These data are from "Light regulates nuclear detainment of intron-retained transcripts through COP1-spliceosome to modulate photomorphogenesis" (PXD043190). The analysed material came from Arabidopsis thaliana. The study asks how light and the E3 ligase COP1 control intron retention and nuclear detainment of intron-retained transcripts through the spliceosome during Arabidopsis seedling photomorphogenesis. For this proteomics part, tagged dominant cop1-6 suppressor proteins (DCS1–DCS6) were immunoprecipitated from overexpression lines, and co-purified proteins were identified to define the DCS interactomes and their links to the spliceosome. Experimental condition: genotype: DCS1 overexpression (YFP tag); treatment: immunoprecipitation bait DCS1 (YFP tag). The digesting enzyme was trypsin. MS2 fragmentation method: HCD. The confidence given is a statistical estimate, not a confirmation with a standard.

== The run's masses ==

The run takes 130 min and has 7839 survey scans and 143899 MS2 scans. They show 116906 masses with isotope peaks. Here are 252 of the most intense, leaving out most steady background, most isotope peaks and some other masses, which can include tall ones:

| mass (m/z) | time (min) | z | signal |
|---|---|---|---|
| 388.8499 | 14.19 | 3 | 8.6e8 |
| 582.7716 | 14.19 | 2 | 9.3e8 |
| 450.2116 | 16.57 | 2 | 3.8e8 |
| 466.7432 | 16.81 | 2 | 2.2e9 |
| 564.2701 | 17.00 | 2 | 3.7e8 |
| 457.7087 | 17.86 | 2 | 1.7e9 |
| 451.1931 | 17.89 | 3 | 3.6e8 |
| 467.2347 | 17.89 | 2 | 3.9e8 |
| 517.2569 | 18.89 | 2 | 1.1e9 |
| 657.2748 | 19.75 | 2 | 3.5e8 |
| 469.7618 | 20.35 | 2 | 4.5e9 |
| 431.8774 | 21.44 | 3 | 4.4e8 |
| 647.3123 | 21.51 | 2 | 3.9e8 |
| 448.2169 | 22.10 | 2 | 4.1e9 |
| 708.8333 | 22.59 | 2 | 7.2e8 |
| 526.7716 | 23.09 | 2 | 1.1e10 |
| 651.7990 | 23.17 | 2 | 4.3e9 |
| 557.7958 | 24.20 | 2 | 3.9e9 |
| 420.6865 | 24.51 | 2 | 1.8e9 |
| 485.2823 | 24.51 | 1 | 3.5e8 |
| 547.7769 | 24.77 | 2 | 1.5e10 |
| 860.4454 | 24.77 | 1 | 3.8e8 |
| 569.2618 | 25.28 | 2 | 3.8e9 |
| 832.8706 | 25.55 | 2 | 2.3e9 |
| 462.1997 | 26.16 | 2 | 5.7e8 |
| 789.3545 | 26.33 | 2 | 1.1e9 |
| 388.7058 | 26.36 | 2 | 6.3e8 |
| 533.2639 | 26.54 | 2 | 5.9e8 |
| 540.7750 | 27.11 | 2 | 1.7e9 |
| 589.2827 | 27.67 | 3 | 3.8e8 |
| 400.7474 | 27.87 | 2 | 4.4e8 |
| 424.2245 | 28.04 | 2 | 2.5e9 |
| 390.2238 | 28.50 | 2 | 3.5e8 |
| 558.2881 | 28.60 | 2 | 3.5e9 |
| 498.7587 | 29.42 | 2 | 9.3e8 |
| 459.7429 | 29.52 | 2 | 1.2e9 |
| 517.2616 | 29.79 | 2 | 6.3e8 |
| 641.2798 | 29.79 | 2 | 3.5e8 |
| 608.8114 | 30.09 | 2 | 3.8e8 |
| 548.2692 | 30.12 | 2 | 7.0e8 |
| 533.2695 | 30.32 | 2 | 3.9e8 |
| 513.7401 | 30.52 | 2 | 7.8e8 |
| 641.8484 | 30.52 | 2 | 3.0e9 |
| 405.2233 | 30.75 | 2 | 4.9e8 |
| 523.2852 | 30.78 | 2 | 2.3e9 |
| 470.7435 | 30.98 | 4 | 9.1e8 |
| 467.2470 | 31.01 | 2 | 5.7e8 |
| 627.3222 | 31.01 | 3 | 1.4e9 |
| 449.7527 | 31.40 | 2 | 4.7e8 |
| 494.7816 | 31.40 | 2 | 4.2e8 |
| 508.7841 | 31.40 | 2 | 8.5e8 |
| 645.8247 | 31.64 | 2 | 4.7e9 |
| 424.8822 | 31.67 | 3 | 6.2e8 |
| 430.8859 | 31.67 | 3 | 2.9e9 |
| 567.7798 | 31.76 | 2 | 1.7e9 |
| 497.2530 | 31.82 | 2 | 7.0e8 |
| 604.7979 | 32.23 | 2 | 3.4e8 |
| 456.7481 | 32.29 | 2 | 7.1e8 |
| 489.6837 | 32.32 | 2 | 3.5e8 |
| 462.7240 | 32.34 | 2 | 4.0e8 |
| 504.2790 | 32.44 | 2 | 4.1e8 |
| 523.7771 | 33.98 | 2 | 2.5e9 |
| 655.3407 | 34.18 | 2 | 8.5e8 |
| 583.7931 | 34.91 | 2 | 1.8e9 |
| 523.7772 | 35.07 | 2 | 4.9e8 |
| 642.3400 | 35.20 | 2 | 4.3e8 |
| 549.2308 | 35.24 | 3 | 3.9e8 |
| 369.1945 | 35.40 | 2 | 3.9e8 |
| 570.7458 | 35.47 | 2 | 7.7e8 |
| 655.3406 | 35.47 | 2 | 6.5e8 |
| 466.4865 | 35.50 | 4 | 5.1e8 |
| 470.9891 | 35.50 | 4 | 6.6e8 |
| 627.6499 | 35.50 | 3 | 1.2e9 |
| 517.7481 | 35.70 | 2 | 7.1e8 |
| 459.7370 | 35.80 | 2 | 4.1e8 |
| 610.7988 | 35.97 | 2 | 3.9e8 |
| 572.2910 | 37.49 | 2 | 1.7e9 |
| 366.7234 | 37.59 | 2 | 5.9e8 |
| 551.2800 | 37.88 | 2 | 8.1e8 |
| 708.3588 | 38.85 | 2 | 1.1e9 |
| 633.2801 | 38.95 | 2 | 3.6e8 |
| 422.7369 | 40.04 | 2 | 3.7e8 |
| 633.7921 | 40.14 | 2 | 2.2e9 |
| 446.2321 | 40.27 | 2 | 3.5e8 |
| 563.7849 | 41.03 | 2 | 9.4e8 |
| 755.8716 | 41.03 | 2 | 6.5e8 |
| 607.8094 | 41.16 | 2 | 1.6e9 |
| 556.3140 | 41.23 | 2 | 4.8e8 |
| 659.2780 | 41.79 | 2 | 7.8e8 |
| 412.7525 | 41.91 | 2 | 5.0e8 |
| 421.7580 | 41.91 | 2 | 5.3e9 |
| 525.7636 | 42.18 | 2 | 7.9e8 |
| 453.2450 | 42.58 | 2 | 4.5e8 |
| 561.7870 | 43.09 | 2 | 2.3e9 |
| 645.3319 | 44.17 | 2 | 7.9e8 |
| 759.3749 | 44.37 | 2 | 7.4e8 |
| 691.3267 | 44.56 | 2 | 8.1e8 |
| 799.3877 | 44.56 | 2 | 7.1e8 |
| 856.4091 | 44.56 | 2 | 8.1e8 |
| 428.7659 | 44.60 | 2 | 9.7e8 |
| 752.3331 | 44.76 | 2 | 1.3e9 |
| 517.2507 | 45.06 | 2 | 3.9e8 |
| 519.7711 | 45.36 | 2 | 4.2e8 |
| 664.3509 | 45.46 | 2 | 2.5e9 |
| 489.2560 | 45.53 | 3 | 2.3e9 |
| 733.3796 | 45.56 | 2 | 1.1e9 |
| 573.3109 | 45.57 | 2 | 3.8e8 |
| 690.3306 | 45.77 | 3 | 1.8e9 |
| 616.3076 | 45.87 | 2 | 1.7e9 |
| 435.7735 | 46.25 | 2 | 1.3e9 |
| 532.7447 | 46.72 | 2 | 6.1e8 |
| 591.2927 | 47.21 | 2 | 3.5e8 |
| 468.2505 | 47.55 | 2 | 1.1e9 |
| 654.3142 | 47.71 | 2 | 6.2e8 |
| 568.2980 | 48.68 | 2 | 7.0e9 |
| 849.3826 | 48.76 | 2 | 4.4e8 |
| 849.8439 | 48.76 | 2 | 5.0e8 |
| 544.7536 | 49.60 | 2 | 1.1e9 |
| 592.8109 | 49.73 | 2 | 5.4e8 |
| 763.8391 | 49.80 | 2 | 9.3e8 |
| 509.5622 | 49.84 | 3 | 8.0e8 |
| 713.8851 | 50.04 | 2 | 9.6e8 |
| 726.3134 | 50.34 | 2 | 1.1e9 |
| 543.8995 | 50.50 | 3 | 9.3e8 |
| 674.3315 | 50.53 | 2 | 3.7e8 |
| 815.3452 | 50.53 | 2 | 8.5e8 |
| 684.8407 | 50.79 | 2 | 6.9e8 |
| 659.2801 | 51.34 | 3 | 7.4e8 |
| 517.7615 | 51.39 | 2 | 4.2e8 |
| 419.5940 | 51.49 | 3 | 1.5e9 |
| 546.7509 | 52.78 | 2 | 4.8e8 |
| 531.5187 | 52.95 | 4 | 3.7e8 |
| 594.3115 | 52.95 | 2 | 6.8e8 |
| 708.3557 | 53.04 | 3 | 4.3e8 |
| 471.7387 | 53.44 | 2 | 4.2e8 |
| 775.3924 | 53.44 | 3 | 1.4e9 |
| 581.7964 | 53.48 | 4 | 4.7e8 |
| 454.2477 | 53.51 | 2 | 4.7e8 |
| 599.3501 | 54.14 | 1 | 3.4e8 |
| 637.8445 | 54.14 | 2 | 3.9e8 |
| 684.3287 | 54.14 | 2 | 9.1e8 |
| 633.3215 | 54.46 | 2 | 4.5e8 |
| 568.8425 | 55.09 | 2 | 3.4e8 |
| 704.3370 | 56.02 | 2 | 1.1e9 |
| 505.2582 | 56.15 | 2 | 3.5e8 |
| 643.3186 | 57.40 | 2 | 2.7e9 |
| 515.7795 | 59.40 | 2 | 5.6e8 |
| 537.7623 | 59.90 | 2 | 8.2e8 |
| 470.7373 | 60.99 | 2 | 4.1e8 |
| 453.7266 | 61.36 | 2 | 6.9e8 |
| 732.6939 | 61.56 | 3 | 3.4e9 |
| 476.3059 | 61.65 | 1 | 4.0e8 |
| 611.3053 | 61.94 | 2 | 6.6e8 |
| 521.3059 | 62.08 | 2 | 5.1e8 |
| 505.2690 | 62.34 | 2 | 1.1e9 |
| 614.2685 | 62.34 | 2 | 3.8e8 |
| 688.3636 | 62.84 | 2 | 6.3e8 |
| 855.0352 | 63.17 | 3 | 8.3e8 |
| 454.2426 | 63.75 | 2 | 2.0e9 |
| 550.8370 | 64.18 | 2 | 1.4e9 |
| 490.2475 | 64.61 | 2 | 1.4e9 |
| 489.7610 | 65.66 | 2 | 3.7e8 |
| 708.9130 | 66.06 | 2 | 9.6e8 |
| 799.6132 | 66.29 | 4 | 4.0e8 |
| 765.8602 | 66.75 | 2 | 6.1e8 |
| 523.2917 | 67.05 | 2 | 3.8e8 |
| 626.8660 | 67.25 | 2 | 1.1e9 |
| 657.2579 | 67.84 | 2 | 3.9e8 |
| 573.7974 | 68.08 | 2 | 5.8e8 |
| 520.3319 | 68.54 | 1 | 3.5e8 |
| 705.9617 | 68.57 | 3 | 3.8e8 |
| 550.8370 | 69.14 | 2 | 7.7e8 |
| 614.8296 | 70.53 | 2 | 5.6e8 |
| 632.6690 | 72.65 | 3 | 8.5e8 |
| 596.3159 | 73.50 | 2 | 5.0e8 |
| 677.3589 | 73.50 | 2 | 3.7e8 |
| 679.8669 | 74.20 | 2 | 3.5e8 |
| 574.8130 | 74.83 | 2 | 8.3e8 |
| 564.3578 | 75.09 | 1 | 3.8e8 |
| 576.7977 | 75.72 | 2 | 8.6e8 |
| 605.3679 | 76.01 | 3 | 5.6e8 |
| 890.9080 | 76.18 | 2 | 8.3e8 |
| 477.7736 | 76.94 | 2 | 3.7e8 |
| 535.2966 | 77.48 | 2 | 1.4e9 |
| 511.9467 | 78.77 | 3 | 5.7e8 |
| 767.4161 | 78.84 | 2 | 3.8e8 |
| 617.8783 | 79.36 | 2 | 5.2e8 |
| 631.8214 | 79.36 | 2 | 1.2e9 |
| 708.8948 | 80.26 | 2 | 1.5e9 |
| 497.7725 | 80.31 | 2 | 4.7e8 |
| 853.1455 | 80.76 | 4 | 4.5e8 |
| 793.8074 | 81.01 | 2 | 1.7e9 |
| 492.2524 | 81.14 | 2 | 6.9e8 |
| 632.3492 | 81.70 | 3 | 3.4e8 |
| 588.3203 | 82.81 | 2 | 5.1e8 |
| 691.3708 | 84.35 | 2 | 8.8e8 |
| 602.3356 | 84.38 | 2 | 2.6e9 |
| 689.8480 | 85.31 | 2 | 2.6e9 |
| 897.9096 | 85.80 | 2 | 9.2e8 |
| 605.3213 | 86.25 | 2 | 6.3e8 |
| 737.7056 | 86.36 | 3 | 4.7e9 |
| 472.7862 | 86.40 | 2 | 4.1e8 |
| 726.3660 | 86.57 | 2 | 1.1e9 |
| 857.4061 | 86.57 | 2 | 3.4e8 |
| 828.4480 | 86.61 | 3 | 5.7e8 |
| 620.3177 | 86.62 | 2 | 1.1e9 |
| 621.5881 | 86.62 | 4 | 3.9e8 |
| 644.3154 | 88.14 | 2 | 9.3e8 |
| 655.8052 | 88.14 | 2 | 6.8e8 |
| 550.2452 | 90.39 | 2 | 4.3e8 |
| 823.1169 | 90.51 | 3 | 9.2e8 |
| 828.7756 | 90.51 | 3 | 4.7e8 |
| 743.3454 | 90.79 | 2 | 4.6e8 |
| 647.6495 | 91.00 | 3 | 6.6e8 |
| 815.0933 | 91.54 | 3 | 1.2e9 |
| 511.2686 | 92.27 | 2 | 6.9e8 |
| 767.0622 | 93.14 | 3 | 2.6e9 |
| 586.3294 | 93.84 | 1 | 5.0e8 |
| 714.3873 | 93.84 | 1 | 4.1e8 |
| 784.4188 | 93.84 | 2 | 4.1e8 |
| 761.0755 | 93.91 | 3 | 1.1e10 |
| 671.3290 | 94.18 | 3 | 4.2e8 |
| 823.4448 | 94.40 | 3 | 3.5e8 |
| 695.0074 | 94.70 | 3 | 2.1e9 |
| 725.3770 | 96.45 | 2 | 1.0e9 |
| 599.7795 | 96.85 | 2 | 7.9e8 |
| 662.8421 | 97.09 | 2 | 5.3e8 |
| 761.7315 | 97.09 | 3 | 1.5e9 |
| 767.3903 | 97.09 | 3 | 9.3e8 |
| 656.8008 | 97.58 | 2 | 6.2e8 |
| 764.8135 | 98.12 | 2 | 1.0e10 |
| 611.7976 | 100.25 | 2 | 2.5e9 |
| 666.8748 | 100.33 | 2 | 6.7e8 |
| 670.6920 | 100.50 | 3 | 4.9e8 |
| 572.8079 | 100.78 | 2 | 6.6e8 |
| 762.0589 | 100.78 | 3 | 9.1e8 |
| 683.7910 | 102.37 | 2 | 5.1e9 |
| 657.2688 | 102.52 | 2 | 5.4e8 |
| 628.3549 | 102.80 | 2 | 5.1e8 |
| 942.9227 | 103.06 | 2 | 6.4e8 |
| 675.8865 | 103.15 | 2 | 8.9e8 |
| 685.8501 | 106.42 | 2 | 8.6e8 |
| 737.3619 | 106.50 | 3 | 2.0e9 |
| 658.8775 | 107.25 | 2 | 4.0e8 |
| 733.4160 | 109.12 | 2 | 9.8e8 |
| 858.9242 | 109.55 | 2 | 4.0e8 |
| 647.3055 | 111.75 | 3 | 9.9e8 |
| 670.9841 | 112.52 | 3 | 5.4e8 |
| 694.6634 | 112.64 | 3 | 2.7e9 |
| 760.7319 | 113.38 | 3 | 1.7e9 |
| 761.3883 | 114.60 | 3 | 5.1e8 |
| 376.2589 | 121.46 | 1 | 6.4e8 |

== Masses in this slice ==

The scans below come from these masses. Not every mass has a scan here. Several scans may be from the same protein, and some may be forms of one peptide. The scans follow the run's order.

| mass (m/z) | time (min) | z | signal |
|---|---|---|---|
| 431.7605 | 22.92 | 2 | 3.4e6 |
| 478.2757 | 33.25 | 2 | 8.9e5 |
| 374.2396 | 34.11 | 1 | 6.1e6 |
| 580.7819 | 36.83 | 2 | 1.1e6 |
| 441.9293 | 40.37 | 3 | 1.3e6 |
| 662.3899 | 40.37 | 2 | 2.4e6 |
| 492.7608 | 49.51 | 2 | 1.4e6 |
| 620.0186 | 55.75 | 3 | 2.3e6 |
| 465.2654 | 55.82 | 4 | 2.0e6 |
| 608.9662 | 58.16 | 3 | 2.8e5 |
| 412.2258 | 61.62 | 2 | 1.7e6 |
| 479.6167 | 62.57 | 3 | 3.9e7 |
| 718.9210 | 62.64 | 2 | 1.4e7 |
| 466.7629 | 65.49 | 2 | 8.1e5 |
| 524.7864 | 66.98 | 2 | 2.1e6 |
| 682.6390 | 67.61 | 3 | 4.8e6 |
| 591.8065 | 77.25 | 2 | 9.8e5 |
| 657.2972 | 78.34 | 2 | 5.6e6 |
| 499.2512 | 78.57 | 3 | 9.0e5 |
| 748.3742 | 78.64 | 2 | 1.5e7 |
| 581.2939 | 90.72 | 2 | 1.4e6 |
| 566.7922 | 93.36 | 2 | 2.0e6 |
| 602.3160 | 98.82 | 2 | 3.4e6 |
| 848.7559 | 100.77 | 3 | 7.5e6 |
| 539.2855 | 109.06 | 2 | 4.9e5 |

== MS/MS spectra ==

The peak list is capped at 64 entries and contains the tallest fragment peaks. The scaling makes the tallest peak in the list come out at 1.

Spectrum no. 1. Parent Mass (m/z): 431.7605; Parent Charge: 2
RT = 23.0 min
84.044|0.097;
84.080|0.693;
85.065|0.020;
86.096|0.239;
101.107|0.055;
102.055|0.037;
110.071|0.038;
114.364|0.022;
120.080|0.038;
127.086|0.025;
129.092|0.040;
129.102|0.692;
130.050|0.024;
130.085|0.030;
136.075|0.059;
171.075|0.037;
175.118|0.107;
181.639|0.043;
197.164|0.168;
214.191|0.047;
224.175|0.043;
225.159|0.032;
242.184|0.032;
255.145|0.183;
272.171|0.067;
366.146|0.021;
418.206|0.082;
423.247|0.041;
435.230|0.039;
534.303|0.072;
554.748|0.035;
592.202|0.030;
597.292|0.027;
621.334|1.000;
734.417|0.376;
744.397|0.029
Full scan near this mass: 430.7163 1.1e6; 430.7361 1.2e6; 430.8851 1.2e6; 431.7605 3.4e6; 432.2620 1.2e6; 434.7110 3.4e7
Peptide call: KISVYPR, 99%
Source protein: Large ribosomal subunit protein bL27c (RPL27, Q9FLN4)
Assignments:
84.08	K-NH3 immonium
86.10	L/I immonium
101.11	a1
136.08	Y immonium
175.12	y1
214.19	a2
224.18	b2-H2O
225.16	b2-NH3
242.18	b2
255.15	y2-NH3
272.17	y2
418.21	y3-NH3
423.25	p-NH3++
435.23	y3
534.30	y4
621.33	y5
734.42	y6

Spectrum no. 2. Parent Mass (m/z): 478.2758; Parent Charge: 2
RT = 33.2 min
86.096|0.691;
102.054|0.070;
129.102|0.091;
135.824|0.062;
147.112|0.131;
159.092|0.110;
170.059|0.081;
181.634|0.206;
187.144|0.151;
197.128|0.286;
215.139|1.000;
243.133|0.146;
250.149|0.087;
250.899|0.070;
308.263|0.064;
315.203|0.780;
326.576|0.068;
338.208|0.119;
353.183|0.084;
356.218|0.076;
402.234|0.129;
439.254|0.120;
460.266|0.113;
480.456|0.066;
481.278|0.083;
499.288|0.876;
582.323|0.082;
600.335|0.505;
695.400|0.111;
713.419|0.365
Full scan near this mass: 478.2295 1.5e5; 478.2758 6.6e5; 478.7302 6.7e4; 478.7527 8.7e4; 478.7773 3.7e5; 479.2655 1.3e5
Peptide call: EILTPSPAK, 99%
Source protein: Probable mitochondrial import inner membrane translocase subunit TIM21 (TIM21, Q1G3L1)
Assignments:
86.10	L/I immonium
102.05	a1
129.10	y1-H2O
147.11	y1
215.14	a2
243.13	b2
250.15	y5++
315.20	y3
338.21	b3-H2O
353.18	int PSPA
356.22	b3
402.23	y4
439.25	b4-H2O
481.28	y5-H2O
499.29	y5
582.32	y6-H2O
600.34	y6
713.42	y7

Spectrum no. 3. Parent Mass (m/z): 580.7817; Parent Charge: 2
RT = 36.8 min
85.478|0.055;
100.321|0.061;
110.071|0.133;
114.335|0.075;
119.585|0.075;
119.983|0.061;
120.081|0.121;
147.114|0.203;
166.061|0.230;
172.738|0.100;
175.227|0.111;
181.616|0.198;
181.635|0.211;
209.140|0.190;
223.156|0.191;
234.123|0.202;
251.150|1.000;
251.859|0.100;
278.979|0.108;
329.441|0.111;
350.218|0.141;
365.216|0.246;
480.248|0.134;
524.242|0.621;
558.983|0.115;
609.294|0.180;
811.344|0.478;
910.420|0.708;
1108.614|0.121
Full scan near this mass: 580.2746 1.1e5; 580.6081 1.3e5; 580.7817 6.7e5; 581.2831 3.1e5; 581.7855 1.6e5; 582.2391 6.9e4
Peptide call: LHVSDEDFAK, 99%
Source protein: Ubiquitin C-terminal hydrolase 12 (UBP12, Q9FPT1)
Assignments:
110.07	H immonium
120.08	F immonium
147.11	y1
223.16	a2
251.15	b2
350.22	b3
365.22	y3
480.25	y4
524.24	y9++
609.29	y5
811.34	y7
910.42	y8

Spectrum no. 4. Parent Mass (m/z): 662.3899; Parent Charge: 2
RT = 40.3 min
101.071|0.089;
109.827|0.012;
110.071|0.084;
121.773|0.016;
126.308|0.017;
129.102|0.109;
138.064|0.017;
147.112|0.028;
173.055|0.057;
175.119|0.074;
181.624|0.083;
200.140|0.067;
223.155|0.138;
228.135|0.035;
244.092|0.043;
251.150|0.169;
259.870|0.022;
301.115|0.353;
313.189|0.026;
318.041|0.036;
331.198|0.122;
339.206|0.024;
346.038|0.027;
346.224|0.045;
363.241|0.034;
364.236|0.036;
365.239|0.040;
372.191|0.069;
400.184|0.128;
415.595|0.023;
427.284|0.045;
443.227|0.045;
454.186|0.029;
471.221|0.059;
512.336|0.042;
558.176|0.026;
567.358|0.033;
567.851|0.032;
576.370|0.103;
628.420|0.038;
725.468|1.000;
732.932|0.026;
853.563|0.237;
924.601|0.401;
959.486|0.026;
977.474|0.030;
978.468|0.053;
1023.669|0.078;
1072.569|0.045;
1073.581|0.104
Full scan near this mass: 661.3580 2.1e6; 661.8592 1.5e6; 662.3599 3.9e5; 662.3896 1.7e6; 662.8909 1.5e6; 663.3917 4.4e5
Peptide call: GDQVAKPGAIIVR, 99%
Source protein: Large ribosomal subunit protein bL27c (RPL27, Q9FLN4)
Assignments:
101.07	Q immonium
173.06	b2
175.12	y1
200.14	int AK
228.14	int QV
244.09	int DQ
301.12	b3
339.21	int PGAI
363.24	y7++
372.19	a4
400.18	b4
427.28	y8++
443.23	a5
454.19	b5-NH3
471.22	b5
512.34	y10++
567.85	y11-NH3++
576.37	y11++
628.42	y6
725.47	y7
853.56	y8
924.60	y9
1023.67	y10

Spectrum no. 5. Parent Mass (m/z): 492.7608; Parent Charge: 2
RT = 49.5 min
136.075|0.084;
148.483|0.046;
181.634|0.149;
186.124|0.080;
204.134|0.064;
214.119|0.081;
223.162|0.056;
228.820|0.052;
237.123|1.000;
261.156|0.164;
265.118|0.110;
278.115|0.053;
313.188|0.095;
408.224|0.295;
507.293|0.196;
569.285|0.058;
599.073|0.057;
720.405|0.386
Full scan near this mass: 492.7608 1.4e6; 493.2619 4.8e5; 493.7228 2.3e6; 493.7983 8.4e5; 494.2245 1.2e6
Peptide call: TYNVVFGGK, 99%
Source protein: 3-beta hydroxysteroid dehydrogenase/isomerase domain-containing protein (AXX17_At2g30100, A0A178VWL8)
Assignments:
136.08	Y immonium
186.12	y2-H2O
204.13	y2
214.12	int NV
237.12	a2
261.16	y3
265.12	b2
278.12	int YN
313.19	int NVV
408.22	y4
507.29	y5
720.41	y7

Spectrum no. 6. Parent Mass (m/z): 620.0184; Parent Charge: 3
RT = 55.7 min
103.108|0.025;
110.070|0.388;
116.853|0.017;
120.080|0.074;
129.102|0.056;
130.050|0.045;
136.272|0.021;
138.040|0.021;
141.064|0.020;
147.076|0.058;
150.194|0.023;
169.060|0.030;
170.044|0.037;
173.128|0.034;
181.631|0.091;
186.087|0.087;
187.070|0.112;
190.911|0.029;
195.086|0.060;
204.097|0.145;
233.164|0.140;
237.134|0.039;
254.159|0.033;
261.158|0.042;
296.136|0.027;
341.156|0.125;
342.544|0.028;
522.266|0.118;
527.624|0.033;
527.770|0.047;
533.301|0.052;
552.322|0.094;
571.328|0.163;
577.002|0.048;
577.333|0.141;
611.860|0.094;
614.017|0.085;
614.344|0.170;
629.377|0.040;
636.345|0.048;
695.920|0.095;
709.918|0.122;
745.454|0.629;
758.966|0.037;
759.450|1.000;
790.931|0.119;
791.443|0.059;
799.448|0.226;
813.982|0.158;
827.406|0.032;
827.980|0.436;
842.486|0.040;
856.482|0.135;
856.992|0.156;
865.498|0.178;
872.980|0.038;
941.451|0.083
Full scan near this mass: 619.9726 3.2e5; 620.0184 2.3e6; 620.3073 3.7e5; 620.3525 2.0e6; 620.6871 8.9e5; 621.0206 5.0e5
Peptide call: IFPRPTSGPLRPVVHGQ, 99%
Source protein: Large ribosomal subunit protein eL13z (RPL13B, P41127) (or a close relative)
Assignments:
110.07	H immonium
120.08	F immonium
130.05	y1-NH3
147.08	y1
186.09	y2-H2O
187.07	y2-NH3
195.09	int HG
204.10	y2
233.16	a2
237.13	int VH
254.16	int PR
261.16	b2
341.16	y3
522.27	y5-NH3
533.30	y15+++
611.86	b11++
614.02	p-H2O+++
614.34	p-NH3+++
636.35	y6
709.92	b13++
759.45	b14++
790.93	y15-NH3++
799.45	b7
827.98	b15++
872.98	y16++

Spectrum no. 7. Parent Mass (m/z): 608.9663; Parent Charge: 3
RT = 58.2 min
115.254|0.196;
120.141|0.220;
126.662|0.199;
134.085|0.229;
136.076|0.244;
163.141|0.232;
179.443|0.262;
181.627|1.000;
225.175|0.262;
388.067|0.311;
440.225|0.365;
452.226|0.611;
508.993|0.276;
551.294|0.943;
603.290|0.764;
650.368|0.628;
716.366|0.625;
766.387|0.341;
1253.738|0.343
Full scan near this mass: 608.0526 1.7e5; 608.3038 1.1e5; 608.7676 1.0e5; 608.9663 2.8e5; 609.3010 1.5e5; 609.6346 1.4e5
Peptide call: GRPEYLQDTDVVYNR, 90%
Source protein: Ubiquitin C-terminal hydrolase 12 (UBP12, Q9FPT1)
Assignments:
136.08	Y immonium
440.23	b4
452.23	y3
551.29	y4
603.29	b5
650.37	y5
716.37	b6

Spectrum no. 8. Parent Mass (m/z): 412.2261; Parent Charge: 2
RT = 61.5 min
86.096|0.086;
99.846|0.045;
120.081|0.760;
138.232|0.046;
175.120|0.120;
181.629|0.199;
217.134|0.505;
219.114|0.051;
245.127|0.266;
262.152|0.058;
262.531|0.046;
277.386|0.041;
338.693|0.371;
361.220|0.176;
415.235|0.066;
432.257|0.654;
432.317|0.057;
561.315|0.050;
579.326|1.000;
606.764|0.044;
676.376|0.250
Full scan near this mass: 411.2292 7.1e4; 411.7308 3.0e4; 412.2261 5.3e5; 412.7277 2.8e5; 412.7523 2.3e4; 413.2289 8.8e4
Peptide call: FPFAVSR, 99%
Source protein: Mitogen-activated protein kinase kinase 5 (MKK5, Q8RXG3)
Assignments:
120.08	F immonium
175.12	y1
217.13	a2
219.11	int FA
245.13	b2
262.15	y2
338.69	y6++
361.22	y3
415.24	y4-NH3
432.26	y4
561.32	y5-H2O
579.33	y5
676.38	y6

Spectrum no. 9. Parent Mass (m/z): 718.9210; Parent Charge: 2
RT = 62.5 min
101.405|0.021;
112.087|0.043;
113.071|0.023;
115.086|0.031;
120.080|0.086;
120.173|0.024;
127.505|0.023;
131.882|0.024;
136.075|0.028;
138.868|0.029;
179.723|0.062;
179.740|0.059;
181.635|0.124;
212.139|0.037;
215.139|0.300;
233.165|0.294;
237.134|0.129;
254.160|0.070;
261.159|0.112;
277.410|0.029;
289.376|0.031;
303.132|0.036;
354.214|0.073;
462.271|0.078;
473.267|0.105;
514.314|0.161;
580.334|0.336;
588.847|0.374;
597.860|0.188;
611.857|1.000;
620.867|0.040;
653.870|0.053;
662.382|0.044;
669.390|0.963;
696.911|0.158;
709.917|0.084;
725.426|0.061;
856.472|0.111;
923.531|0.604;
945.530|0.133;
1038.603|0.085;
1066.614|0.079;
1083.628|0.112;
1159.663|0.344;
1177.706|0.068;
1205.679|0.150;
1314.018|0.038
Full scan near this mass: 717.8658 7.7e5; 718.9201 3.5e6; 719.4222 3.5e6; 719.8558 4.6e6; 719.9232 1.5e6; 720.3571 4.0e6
Relative to scan 6, this peptide measures about 421.21 Da lighter. The peaks in common include scan 6's b2 and b11++. Moved by the same mass, divided by the ion's charge: that scan's y6 to 215.14 (y2 here), y16++ to 662.38 (y12++ here).
Peptide call: IFPRPTSGPLRPV, 99%
Source protein: Large ribosomal subunit protein eL13z (RPL13B, P41127) (or a close relative)
Assignments:
112.09	R-NH3 immonium
120.08	F immonium
215.14	y2
233.17	a2
254.16	int PR
261.16	b2
354.21	y3-NH3
462.27	y9++
514.31	b4
580.33	y11-NH3++
588.85	y11++
611.86	b11++
653.87	y12-NH3++
662.38	y12++
709.92	p-H2O++
725.43	y7
856.47	b8
923.53	y9
1066.61	b10
1159.66	y11-NH3
1205.68	b11-NH3

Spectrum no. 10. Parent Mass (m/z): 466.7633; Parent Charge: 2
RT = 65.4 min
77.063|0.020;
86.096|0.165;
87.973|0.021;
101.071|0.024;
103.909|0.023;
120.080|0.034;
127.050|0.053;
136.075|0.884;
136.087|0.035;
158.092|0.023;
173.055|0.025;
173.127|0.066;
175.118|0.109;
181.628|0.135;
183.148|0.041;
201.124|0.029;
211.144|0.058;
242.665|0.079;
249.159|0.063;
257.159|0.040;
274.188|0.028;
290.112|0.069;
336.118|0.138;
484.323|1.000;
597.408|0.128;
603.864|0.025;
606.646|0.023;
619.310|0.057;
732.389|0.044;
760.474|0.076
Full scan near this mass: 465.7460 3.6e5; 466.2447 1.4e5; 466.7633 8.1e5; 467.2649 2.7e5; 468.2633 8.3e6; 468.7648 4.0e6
Peptide call: GDYLPIVR, 99%
Source protein: Large ribosomal subunit protein eL13z (RPL13B, P41127)
Assignments:
86.10	L/I immonium
136.08	Y immonium
158.09	y1-NH3
173.06	b2
175.12	y1
183.15	int LP-CO
211.14	int LP
242.67	y4++
257.16	y2-NH3
274.19	y2
336.12	b3
484.32	y4
597.41	y5
760.47	y6

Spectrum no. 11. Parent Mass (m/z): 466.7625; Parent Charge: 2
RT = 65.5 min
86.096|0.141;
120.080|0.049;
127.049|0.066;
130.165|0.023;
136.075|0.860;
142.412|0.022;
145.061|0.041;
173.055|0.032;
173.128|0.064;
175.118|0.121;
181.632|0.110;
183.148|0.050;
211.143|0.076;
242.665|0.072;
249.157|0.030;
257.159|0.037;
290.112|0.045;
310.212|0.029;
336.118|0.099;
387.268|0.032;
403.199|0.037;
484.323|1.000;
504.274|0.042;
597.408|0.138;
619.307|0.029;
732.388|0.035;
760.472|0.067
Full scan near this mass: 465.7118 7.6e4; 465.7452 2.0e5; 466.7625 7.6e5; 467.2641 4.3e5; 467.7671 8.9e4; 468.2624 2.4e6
Same precursor as scan 10 and at about the same time. Shared peaks include scan 10's b2, b3, y1, y4, y4++, y5 and y6.
Peptide call: GDYLPIVR, 99%
Source protein: Large ribosomal subunit protein eL13z (RPL13B, P41127)
Assignments:
86.10	L/I immonium
136.08	Y immonium
145.06	a2
173.06	b2
175.12	y1
183.15	int LP-CO
211.14	int LP
242.67	y4++
257.16	y2-NH3
310.21	int PIV
336.12	b3
387.27	y3
484.32	y4
597.41	y5
760.47	y6

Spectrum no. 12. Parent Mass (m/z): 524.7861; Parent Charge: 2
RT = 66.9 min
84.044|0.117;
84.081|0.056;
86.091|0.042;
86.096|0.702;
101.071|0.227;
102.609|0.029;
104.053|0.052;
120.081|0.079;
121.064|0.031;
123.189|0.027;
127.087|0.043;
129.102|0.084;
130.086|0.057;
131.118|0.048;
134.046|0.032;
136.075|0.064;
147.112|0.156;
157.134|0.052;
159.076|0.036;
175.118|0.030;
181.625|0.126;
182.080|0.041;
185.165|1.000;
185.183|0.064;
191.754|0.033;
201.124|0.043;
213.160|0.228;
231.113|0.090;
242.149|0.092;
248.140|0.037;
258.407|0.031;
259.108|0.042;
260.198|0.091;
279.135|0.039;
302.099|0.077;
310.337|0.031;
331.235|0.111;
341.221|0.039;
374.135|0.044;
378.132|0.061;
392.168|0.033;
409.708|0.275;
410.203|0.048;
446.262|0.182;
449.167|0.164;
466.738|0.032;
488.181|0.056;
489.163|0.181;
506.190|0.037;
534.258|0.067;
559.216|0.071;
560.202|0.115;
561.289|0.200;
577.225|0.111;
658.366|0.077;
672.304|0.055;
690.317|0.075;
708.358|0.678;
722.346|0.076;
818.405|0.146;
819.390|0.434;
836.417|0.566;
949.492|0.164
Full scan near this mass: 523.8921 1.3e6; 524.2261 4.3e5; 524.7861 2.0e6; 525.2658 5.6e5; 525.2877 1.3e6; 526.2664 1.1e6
Peptide call: VLQFDDAIK, 99%
Source protein: Protein-tyrosine-phosphatase IBR5 (IBR5, Q84JU4)
Assignments:
84.04	Q-NH3 immonium
84.08	K-NH3 immonium
86.10	L/I immonium
101.07	Q immonium
120.08	F immonium
129.10	y1-H2O
130.09	y1-NH3
147.11	y1
185.17	a2
213.16	b2
242.15	int LQ
260.20	y2
302.10	int DDA
331.24	y3
341.22	b3
378.13	int FDD
409.71	y7-H2O++
410.20	y7-NH3++
446.26	y4
449.17	int FDDA
466.74	y8-NH3++
506.19	int QFDD
561.29	y5
708.36	y6
818.41	y7-H2O
819.39	y7-NH3
836.42	y7
949.49	y8

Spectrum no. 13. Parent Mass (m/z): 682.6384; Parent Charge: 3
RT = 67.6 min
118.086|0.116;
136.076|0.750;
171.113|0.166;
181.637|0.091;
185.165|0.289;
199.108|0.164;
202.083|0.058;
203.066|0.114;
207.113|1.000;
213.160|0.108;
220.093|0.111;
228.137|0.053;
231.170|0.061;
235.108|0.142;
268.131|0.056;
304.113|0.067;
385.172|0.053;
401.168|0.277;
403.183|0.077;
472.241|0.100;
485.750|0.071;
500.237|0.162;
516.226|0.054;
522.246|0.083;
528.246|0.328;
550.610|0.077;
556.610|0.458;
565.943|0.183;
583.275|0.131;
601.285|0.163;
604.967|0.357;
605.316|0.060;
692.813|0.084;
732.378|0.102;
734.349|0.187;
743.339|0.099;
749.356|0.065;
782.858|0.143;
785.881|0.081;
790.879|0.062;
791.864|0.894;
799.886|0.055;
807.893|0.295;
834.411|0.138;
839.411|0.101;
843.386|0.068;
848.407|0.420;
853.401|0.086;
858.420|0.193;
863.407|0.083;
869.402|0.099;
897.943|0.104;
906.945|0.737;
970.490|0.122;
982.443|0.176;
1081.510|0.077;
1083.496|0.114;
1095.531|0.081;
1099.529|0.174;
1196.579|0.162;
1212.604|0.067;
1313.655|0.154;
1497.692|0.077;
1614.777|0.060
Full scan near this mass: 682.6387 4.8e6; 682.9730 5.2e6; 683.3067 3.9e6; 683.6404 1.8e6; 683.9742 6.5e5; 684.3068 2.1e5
Peptide call: no confident match

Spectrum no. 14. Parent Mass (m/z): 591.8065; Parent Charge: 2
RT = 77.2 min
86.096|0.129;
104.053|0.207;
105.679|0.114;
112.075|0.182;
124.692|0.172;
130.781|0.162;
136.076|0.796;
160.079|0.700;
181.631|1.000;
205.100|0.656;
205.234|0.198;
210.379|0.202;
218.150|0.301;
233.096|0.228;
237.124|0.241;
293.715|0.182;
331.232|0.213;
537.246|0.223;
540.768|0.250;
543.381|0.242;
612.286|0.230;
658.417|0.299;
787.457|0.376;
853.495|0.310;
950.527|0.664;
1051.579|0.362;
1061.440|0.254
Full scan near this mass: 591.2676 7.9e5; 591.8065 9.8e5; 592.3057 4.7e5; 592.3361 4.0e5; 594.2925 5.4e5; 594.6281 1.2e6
Peptide call: MTYEDLVIAK, 99%
Source protein: Uncharacterized protein (AN1_LOCUS21441, A0A654FYT1)
Assignments:
86.10	L/I immonium
104.05	M immonium
136.08	Y immonium
205.10	a2
218.15	y2
233.10	b2
331.23	y3
543.38	y5
658.42	y6
787.46	y7
950.53	y8
1051.58	y9

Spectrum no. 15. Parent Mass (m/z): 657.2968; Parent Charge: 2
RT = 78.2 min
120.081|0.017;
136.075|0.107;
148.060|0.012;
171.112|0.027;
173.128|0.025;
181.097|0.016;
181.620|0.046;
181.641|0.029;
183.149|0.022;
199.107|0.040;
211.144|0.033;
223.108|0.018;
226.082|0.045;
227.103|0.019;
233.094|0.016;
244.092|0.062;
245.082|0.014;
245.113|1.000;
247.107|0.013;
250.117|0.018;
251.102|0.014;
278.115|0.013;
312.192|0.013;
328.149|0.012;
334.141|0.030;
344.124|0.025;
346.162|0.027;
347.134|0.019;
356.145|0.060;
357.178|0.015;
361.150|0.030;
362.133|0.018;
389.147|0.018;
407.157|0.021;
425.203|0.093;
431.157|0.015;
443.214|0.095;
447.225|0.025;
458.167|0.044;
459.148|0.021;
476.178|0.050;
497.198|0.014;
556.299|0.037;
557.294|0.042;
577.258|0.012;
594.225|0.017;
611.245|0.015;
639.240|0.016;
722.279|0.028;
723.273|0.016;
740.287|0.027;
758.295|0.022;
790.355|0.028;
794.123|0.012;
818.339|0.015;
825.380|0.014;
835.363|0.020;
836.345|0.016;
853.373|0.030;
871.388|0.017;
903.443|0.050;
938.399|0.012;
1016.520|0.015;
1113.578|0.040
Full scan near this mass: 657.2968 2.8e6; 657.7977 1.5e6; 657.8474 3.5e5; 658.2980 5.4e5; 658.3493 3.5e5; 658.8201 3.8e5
Peptide call: ENYSYTLPTPE, 99%
Source protein: Large ribosomal subunit protein bL27c (RPL27, Q9FLN4)
Assignments:
136.08	Y immonium
148.06	y1
171.11	int PT-CO
181.10	int PT-H2O
183.15	int LP-CO
199.11	int PT
211.14	int LP
223.11	int YS-CO
226.08	b2-H2O
227.10	y2-H2O
233.09	int YS-H2O
244.09	b2
245.11	y2
250.12	int NY-CO
251.10	int YS
278.12	int NY
312.19	int TLP
328.15	y3-H2O
346.16	y3
389.15	b3-H2O
407.16	b3
425.20	y4-H2O
443.21	y4
476.18	b4-H2O
556.30	y5
639.24	b5-H2O
740.29	b6-H2O
758.30	b6
853.37	b7-H2O
871.39	b7

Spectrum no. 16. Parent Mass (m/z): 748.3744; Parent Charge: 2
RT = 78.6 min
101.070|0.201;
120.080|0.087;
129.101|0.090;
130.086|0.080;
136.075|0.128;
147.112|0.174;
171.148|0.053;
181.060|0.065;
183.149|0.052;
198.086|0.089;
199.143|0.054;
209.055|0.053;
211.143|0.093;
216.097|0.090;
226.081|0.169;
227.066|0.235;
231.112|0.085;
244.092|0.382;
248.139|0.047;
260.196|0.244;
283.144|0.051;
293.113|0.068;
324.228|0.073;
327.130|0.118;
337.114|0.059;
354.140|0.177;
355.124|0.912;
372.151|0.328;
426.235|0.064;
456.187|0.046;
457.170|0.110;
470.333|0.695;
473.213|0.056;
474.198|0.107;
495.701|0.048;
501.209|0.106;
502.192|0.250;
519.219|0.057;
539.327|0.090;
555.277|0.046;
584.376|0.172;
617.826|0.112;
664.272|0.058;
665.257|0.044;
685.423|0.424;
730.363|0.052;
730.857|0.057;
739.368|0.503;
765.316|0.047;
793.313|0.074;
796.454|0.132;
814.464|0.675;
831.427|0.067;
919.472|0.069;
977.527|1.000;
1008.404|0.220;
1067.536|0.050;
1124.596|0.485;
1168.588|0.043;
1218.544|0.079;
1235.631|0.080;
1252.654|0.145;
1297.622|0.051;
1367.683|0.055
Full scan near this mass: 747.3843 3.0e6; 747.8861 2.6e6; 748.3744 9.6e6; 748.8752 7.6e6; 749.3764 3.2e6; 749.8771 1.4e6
Peptide call: QDQFYETNPLLK, 99%
Source protein: Thylakoid soluble phosphoprotein (F13I12.120, Q9SD66)
Assignments:
101.07	a1
120.08	F immonium
129.10	y1-H2O
130.09	y1-NH3
136.08	Y immonium
147.11	y1
183.15	int PL-CO
211.14	int PL
216.10	a2
226.08	b2-H2O
227.07	b2-NH3
244.09	b2
260.20	y2
293.11	int YE
324.23	int PLL
354.14	b3-H2O
355.12	b3-NH3
372.15	b3
426.24	int TNPL
470.33	y4
501.21	b4-H2O
502.19	b4-NH3
519.22	b4
584.38	y5
617.83	y10-H2O++
664.27	b5-H2O
665.26	b5-NH3
685.42	y6
739.37	p-H2O++
793.31	b6-H2O
796.45	y7-H2O
814.46	y7
977.53	y8
1008.40	b8-H2O
1124.60	y9
1218.54	b10-H2O
1235.63	y10-NH3
1252.65	y10
1367.68	y11

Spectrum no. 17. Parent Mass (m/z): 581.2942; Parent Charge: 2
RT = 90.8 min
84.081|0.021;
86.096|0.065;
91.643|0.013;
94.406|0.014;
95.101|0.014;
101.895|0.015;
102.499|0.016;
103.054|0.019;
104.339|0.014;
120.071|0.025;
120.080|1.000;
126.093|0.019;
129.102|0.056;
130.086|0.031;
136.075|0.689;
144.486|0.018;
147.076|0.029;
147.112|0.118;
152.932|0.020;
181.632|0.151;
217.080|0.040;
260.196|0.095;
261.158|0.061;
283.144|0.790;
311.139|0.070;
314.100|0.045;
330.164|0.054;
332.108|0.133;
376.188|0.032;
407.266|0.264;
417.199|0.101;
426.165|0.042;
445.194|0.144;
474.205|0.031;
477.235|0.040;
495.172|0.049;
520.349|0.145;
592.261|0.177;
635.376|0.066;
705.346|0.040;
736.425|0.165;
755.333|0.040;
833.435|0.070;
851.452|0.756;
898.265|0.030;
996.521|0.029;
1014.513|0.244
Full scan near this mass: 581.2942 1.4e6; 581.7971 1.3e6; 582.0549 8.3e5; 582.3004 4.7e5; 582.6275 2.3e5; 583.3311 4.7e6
Peptide call: FYDTDIFLK, 99%
Source protein: Methylenetetrahydrofolate reductase (NADH) 1 (MTHFR1, Q9SE60) (or a close relative)
Assignments:
84.08	K-NH3 immonium
86.10	L/I immonium
120.08	F immonium
129.10	y1-H2O
130.09	y1-NH3
136.08	Y immonium
147.11	y1
217.08	int DT
260.20	y2
261.16	int IF
283.14	a2
311.14	b2
314.10	int DTD-H2O
330.16	int TDI
332.11	int DTD
376.19	int DIF
407.27	y3
426.17	b3
445.19	int DTDI
477.24	int TDIF
495.17	int YDTD
520.35	y4
635.38	y5
736.43	y6
833.44	y7-H2O
851.45	y7
1014.51	y8

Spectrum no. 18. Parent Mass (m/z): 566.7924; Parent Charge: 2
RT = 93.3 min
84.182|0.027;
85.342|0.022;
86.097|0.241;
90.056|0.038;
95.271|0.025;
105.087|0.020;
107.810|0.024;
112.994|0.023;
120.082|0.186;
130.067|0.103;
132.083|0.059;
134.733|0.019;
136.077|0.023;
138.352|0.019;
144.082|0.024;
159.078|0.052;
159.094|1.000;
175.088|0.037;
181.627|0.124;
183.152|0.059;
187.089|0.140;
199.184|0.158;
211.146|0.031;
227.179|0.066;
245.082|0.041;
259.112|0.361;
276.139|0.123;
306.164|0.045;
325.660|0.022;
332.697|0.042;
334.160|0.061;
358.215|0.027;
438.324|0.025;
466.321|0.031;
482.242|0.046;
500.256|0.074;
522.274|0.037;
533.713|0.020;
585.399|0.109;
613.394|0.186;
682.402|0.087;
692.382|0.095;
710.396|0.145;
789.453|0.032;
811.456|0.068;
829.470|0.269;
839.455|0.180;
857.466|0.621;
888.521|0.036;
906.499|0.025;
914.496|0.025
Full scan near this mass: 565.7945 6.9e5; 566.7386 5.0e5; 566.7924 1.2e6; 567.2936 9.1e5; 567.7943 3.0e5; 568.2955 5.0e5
Peptide call: EDVRPIFWA, 99%
Source protein: Methylenetetrahydrofolate reductase (NADH) 1 (MTHFR1, Q9SE60) (or a close relative)
Assignments:
86.10	L/I immonium
90.06	y1
120.08	F immonium
159.09	W immonium
183.15	int PI-CO
211.15	int PI
245.08	b2
276.14	y2
306.16	int FW-CO
334.16	int FW
466.32	int VRPI
482.24	b4-H2O
500.26	b4
522.27	b8++
682.40	a6
692.38	b6-H2O
710.40	b6
789.45	y6
829.47	a7
839.46	b7-H2O
857.47	b7
888.52	y7

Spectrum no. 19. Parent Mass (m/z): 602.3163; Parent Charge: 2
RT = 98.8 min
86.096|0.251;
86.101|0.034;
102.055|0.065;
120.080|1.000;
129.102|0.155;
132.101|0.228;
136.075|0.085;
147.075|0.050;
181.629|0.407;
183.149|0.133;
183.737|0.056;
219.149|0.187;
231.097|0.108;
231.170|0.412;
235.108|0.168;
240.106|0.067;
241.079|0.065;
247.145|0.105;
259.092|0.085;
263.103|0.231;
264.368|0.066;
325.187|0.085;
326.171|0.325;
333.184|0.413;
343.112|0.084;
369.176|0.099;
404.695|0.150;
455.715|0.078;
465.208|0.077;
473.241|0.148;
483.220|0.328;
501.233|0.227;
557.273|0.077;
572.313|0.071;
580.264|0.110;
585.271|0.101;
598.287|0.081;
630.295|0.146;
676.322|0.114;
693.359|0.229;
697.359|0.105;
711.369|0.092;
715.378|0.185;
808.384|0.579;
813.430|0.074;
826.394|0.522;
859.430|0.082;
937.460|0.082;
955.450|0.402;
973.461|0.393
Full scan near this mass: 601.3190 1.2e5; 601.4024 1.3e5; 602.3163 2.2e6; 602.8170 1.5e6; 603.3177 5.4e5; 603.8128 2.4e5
Peptide call: EEKNPIDFVL, 99%
Source protein: Thylakoid soluble phosphoprotein (F13I12.120, Q9SD66)
Assignments:
86.10	L/I immonium
102.06	a1
120.08	F immonium
132.10	y1
219.15	int FV-CO
231.10	a2
231.17	y2
235.11	int DF-CO
241.08	b2-H2O
247.15	int FV
259.09	b2
263.10	int DF
325.19	int NPI
326.17	int PID
369.18	b3-H2O
404.70	b7-H2O++
473.24	int PIDF
483.22	b4-H2O
501.23	b4
580.26	b5-H2O
598.29	b5
693.36	b6-H2O
711.37	b6
808.38	b7-H2O
826.39	b7
955.45	b8-H2O
973.46	b8

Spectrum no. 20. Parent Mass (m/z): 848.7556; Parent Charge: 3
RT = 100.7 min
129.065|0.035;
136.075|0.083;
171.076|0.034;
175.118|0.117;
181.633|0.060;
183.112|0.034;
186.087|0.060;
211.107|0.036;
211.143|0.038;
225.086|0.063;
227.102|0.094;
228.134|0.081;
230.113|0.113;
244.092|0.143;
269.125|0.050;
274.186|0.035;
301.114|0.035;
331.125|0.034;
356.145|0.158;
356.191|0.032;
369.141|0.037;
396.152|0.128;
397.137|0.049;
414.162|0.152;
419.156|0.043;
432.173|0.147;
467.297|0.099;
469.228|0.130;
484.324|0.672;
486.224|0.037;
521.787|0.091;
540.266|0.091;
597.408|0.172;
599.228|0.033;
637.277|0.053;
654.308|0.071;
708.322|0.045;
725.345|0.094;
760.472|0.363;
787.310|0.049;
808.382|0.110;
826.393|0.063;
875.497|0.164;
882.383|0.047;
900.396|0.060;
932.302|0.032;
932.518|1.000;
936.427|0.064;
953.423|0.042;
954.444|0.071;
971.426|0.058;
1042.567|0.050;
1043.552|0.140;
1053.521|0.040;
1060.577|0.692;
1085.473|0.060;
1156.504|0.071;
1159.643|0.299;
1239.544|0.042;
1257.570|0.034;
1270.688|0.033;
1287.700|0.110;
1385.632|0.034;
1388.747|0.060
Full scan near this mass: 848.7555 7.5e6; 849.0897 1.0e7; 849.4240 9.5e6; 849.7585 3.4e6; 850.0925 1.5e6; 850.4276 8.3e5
Against scan 10, the neutral mass is about 1611.73 Da heavier. Shared peaks include that scan's y1, y2, y4, y5 and y6.
Peptide call: AGDSTPEELANATQVQGDYLPIVR, 99%
Source protein: Large ribosomal subunit protein eL13z (RPL13B, P41127)
Assignments:
129.07	b2
136.08	Y immonium
175.12	y1
186.09	int AN
211.14	int LP
227.10	int PE
228.13	int QV
230.11	int TQ
244.09	b3
274.19	y2
301.11	int QGD
331.13	b4
356.15	int PEE
356.19	int QVQ
414.16	b5-H2O
432.17	b5
467.30	y4-NH3
469.23	int PEEL
484.32	y4
521.79	y9-H2O++
540.27	int PEELA
597.41	y5
654.31	int PEELAN
760.47	y6
787.31	b8
875.50	y7
882.38	b9-H2O
900.40	b9
932.52	y8
953.42	b10-H2O
971.43	b10
1042.57	y9-H2O
1043.55	y9-NH3
1060.58	y9
1085.47	b11
1156.50	b12
1159.64	y10
1239.54	b13-H2O
1257.57	b13
1270.69	y11-NH3
1287.70	y11
1388.75	y12

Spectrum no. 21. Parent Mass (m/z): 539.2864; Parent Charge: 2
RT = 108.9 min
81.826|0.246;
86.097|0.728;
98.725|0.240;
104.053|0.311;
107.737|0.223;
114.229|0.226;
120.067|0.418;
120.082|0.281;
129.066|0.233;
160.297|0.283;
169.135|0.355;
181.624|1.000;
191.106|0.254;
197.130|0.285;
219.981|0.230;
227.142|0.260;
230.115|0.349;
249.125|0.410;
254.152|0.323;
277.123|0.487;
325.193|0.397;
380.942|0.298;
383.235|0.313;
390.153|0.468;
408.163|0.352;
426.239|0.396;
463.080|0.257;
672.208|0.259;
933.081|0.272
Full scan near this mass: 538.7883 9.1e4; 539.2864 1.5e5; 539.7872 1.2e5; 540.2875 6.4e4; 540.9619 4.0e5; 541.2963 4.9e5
Peptide call: unassigned

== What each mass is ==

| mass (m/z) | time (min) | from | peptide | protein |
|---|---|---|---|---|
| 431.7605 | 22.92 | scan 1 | KISVYPR | RPL27 |
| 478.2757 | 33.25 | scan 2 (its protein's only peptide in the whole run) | EILTPSPAK | TIM21 (rests on one peptide) |
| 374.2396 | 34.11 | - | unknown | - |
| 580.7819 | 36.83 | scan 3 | LHVSDEDFAK | UBP12 |
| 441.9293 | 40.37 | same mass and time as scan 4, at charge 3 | GDQVAKPGAIIVR | RPL27 |
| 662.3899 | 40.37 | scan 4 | GDQVAKPGAIIVR | RPL27 |
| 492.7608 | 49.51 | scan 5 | TYNVVFGGK | 3-beta hydroxysteroid dehydrogenase/isomerase domain-containing protein (A0A178VWL8) |
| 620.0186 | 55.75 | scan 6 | IFPRPTSGPLRPVVHGQ | RPL13B (or a close relative) |
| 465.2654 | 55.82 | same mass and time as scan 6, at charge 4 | IFPRPTSGPLRPVVHGQ | RPL13B (or a close relative) |
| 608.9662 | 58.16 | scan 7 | GRPEYLQDTDVVYNR | UBP12 |
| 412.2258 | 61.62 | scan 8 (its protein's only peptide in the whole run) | FPFAVSR | MKK5 (rests on one peptide) |
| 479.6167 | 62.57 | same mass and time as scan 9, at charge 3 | IFPRPTSGPLRPV | RPL13B (or a close relative) |
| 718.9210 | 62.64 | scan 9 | IFPRPTSGPLRPV | RPL13B (or a close relative) |
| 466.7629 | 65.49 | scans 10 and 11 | GDYLPIVR | RPL13B |
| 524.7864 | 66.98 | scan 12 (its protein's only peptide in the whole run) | VLQFDDAIK | IBR5 (rests on one peptide) |
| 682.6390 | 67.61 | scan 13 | unknown | - |
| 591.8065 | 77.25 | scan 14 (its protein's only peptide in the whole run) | MTYEDLVIAK | Uncharacterized protein (A0A654FYT1) (rests on one peptide) |
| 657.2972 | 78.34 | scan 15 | ENYSYTLPTPE | RPL27 |
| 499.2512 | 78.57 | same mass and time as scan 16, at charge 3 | QDQFYETNPLLK | F13I12.120 |
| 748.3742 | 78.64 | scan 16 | QDQFYETNPLLK | F13I12.120 |
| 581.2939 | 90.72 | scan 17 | FYDTDIFLK | MTHFR1 (or a close relative) |
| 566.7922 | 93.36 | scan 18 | EDVRPIFWA | MTHFR1 (or a close relative) |
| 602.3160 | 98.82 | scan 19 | EEKNPIDFVL | F13I12.120 |
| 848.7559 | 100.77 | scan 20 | AGDSTPEELANATQVQGDYLPIVR | RPL13B |
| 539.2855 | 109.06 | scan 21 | unknown | - |

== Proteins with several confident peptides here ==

- Scans 1, 4 and 15: 3 peptides of Large ribosomal subunit protein bL27c (RPL27, Q9FLN4). These scans cover residues 84-96, 135-141 and 171-181 of its 198 residues.
- Scans 3 and 7: 2 peptides of Ubiquitin C-terminal hydrolase 12 (UBP12, Q9FPT1). These scans cover residues 1040-1049 and 1058-1072 of its 1116 residues.
- Scans 6, 9, 10, 11 and 20: 4 peptides of Large ribosomal subunit protein eL13z (RPL13B, P41127). These scans cover residues 44-60 and 134-157 of its 206 residues. 2 of the peptides could also come from a close relative.
- Scans 16 and 19: 2 peptides of Thylakoid soluble phosphoprotein (F13I12.120, Q9SD66). These scans cover residues 30-39 and 45-56 of its 100 residues.
- Scans 17 and 18: 2 peptides of Methylenetetrahydrofolate reductase (NADH) 1 (MTHFR1, Q9SE60). These scans cover residues 195-203 and 325-333 of its 592 residues. Each could also come from a close relative.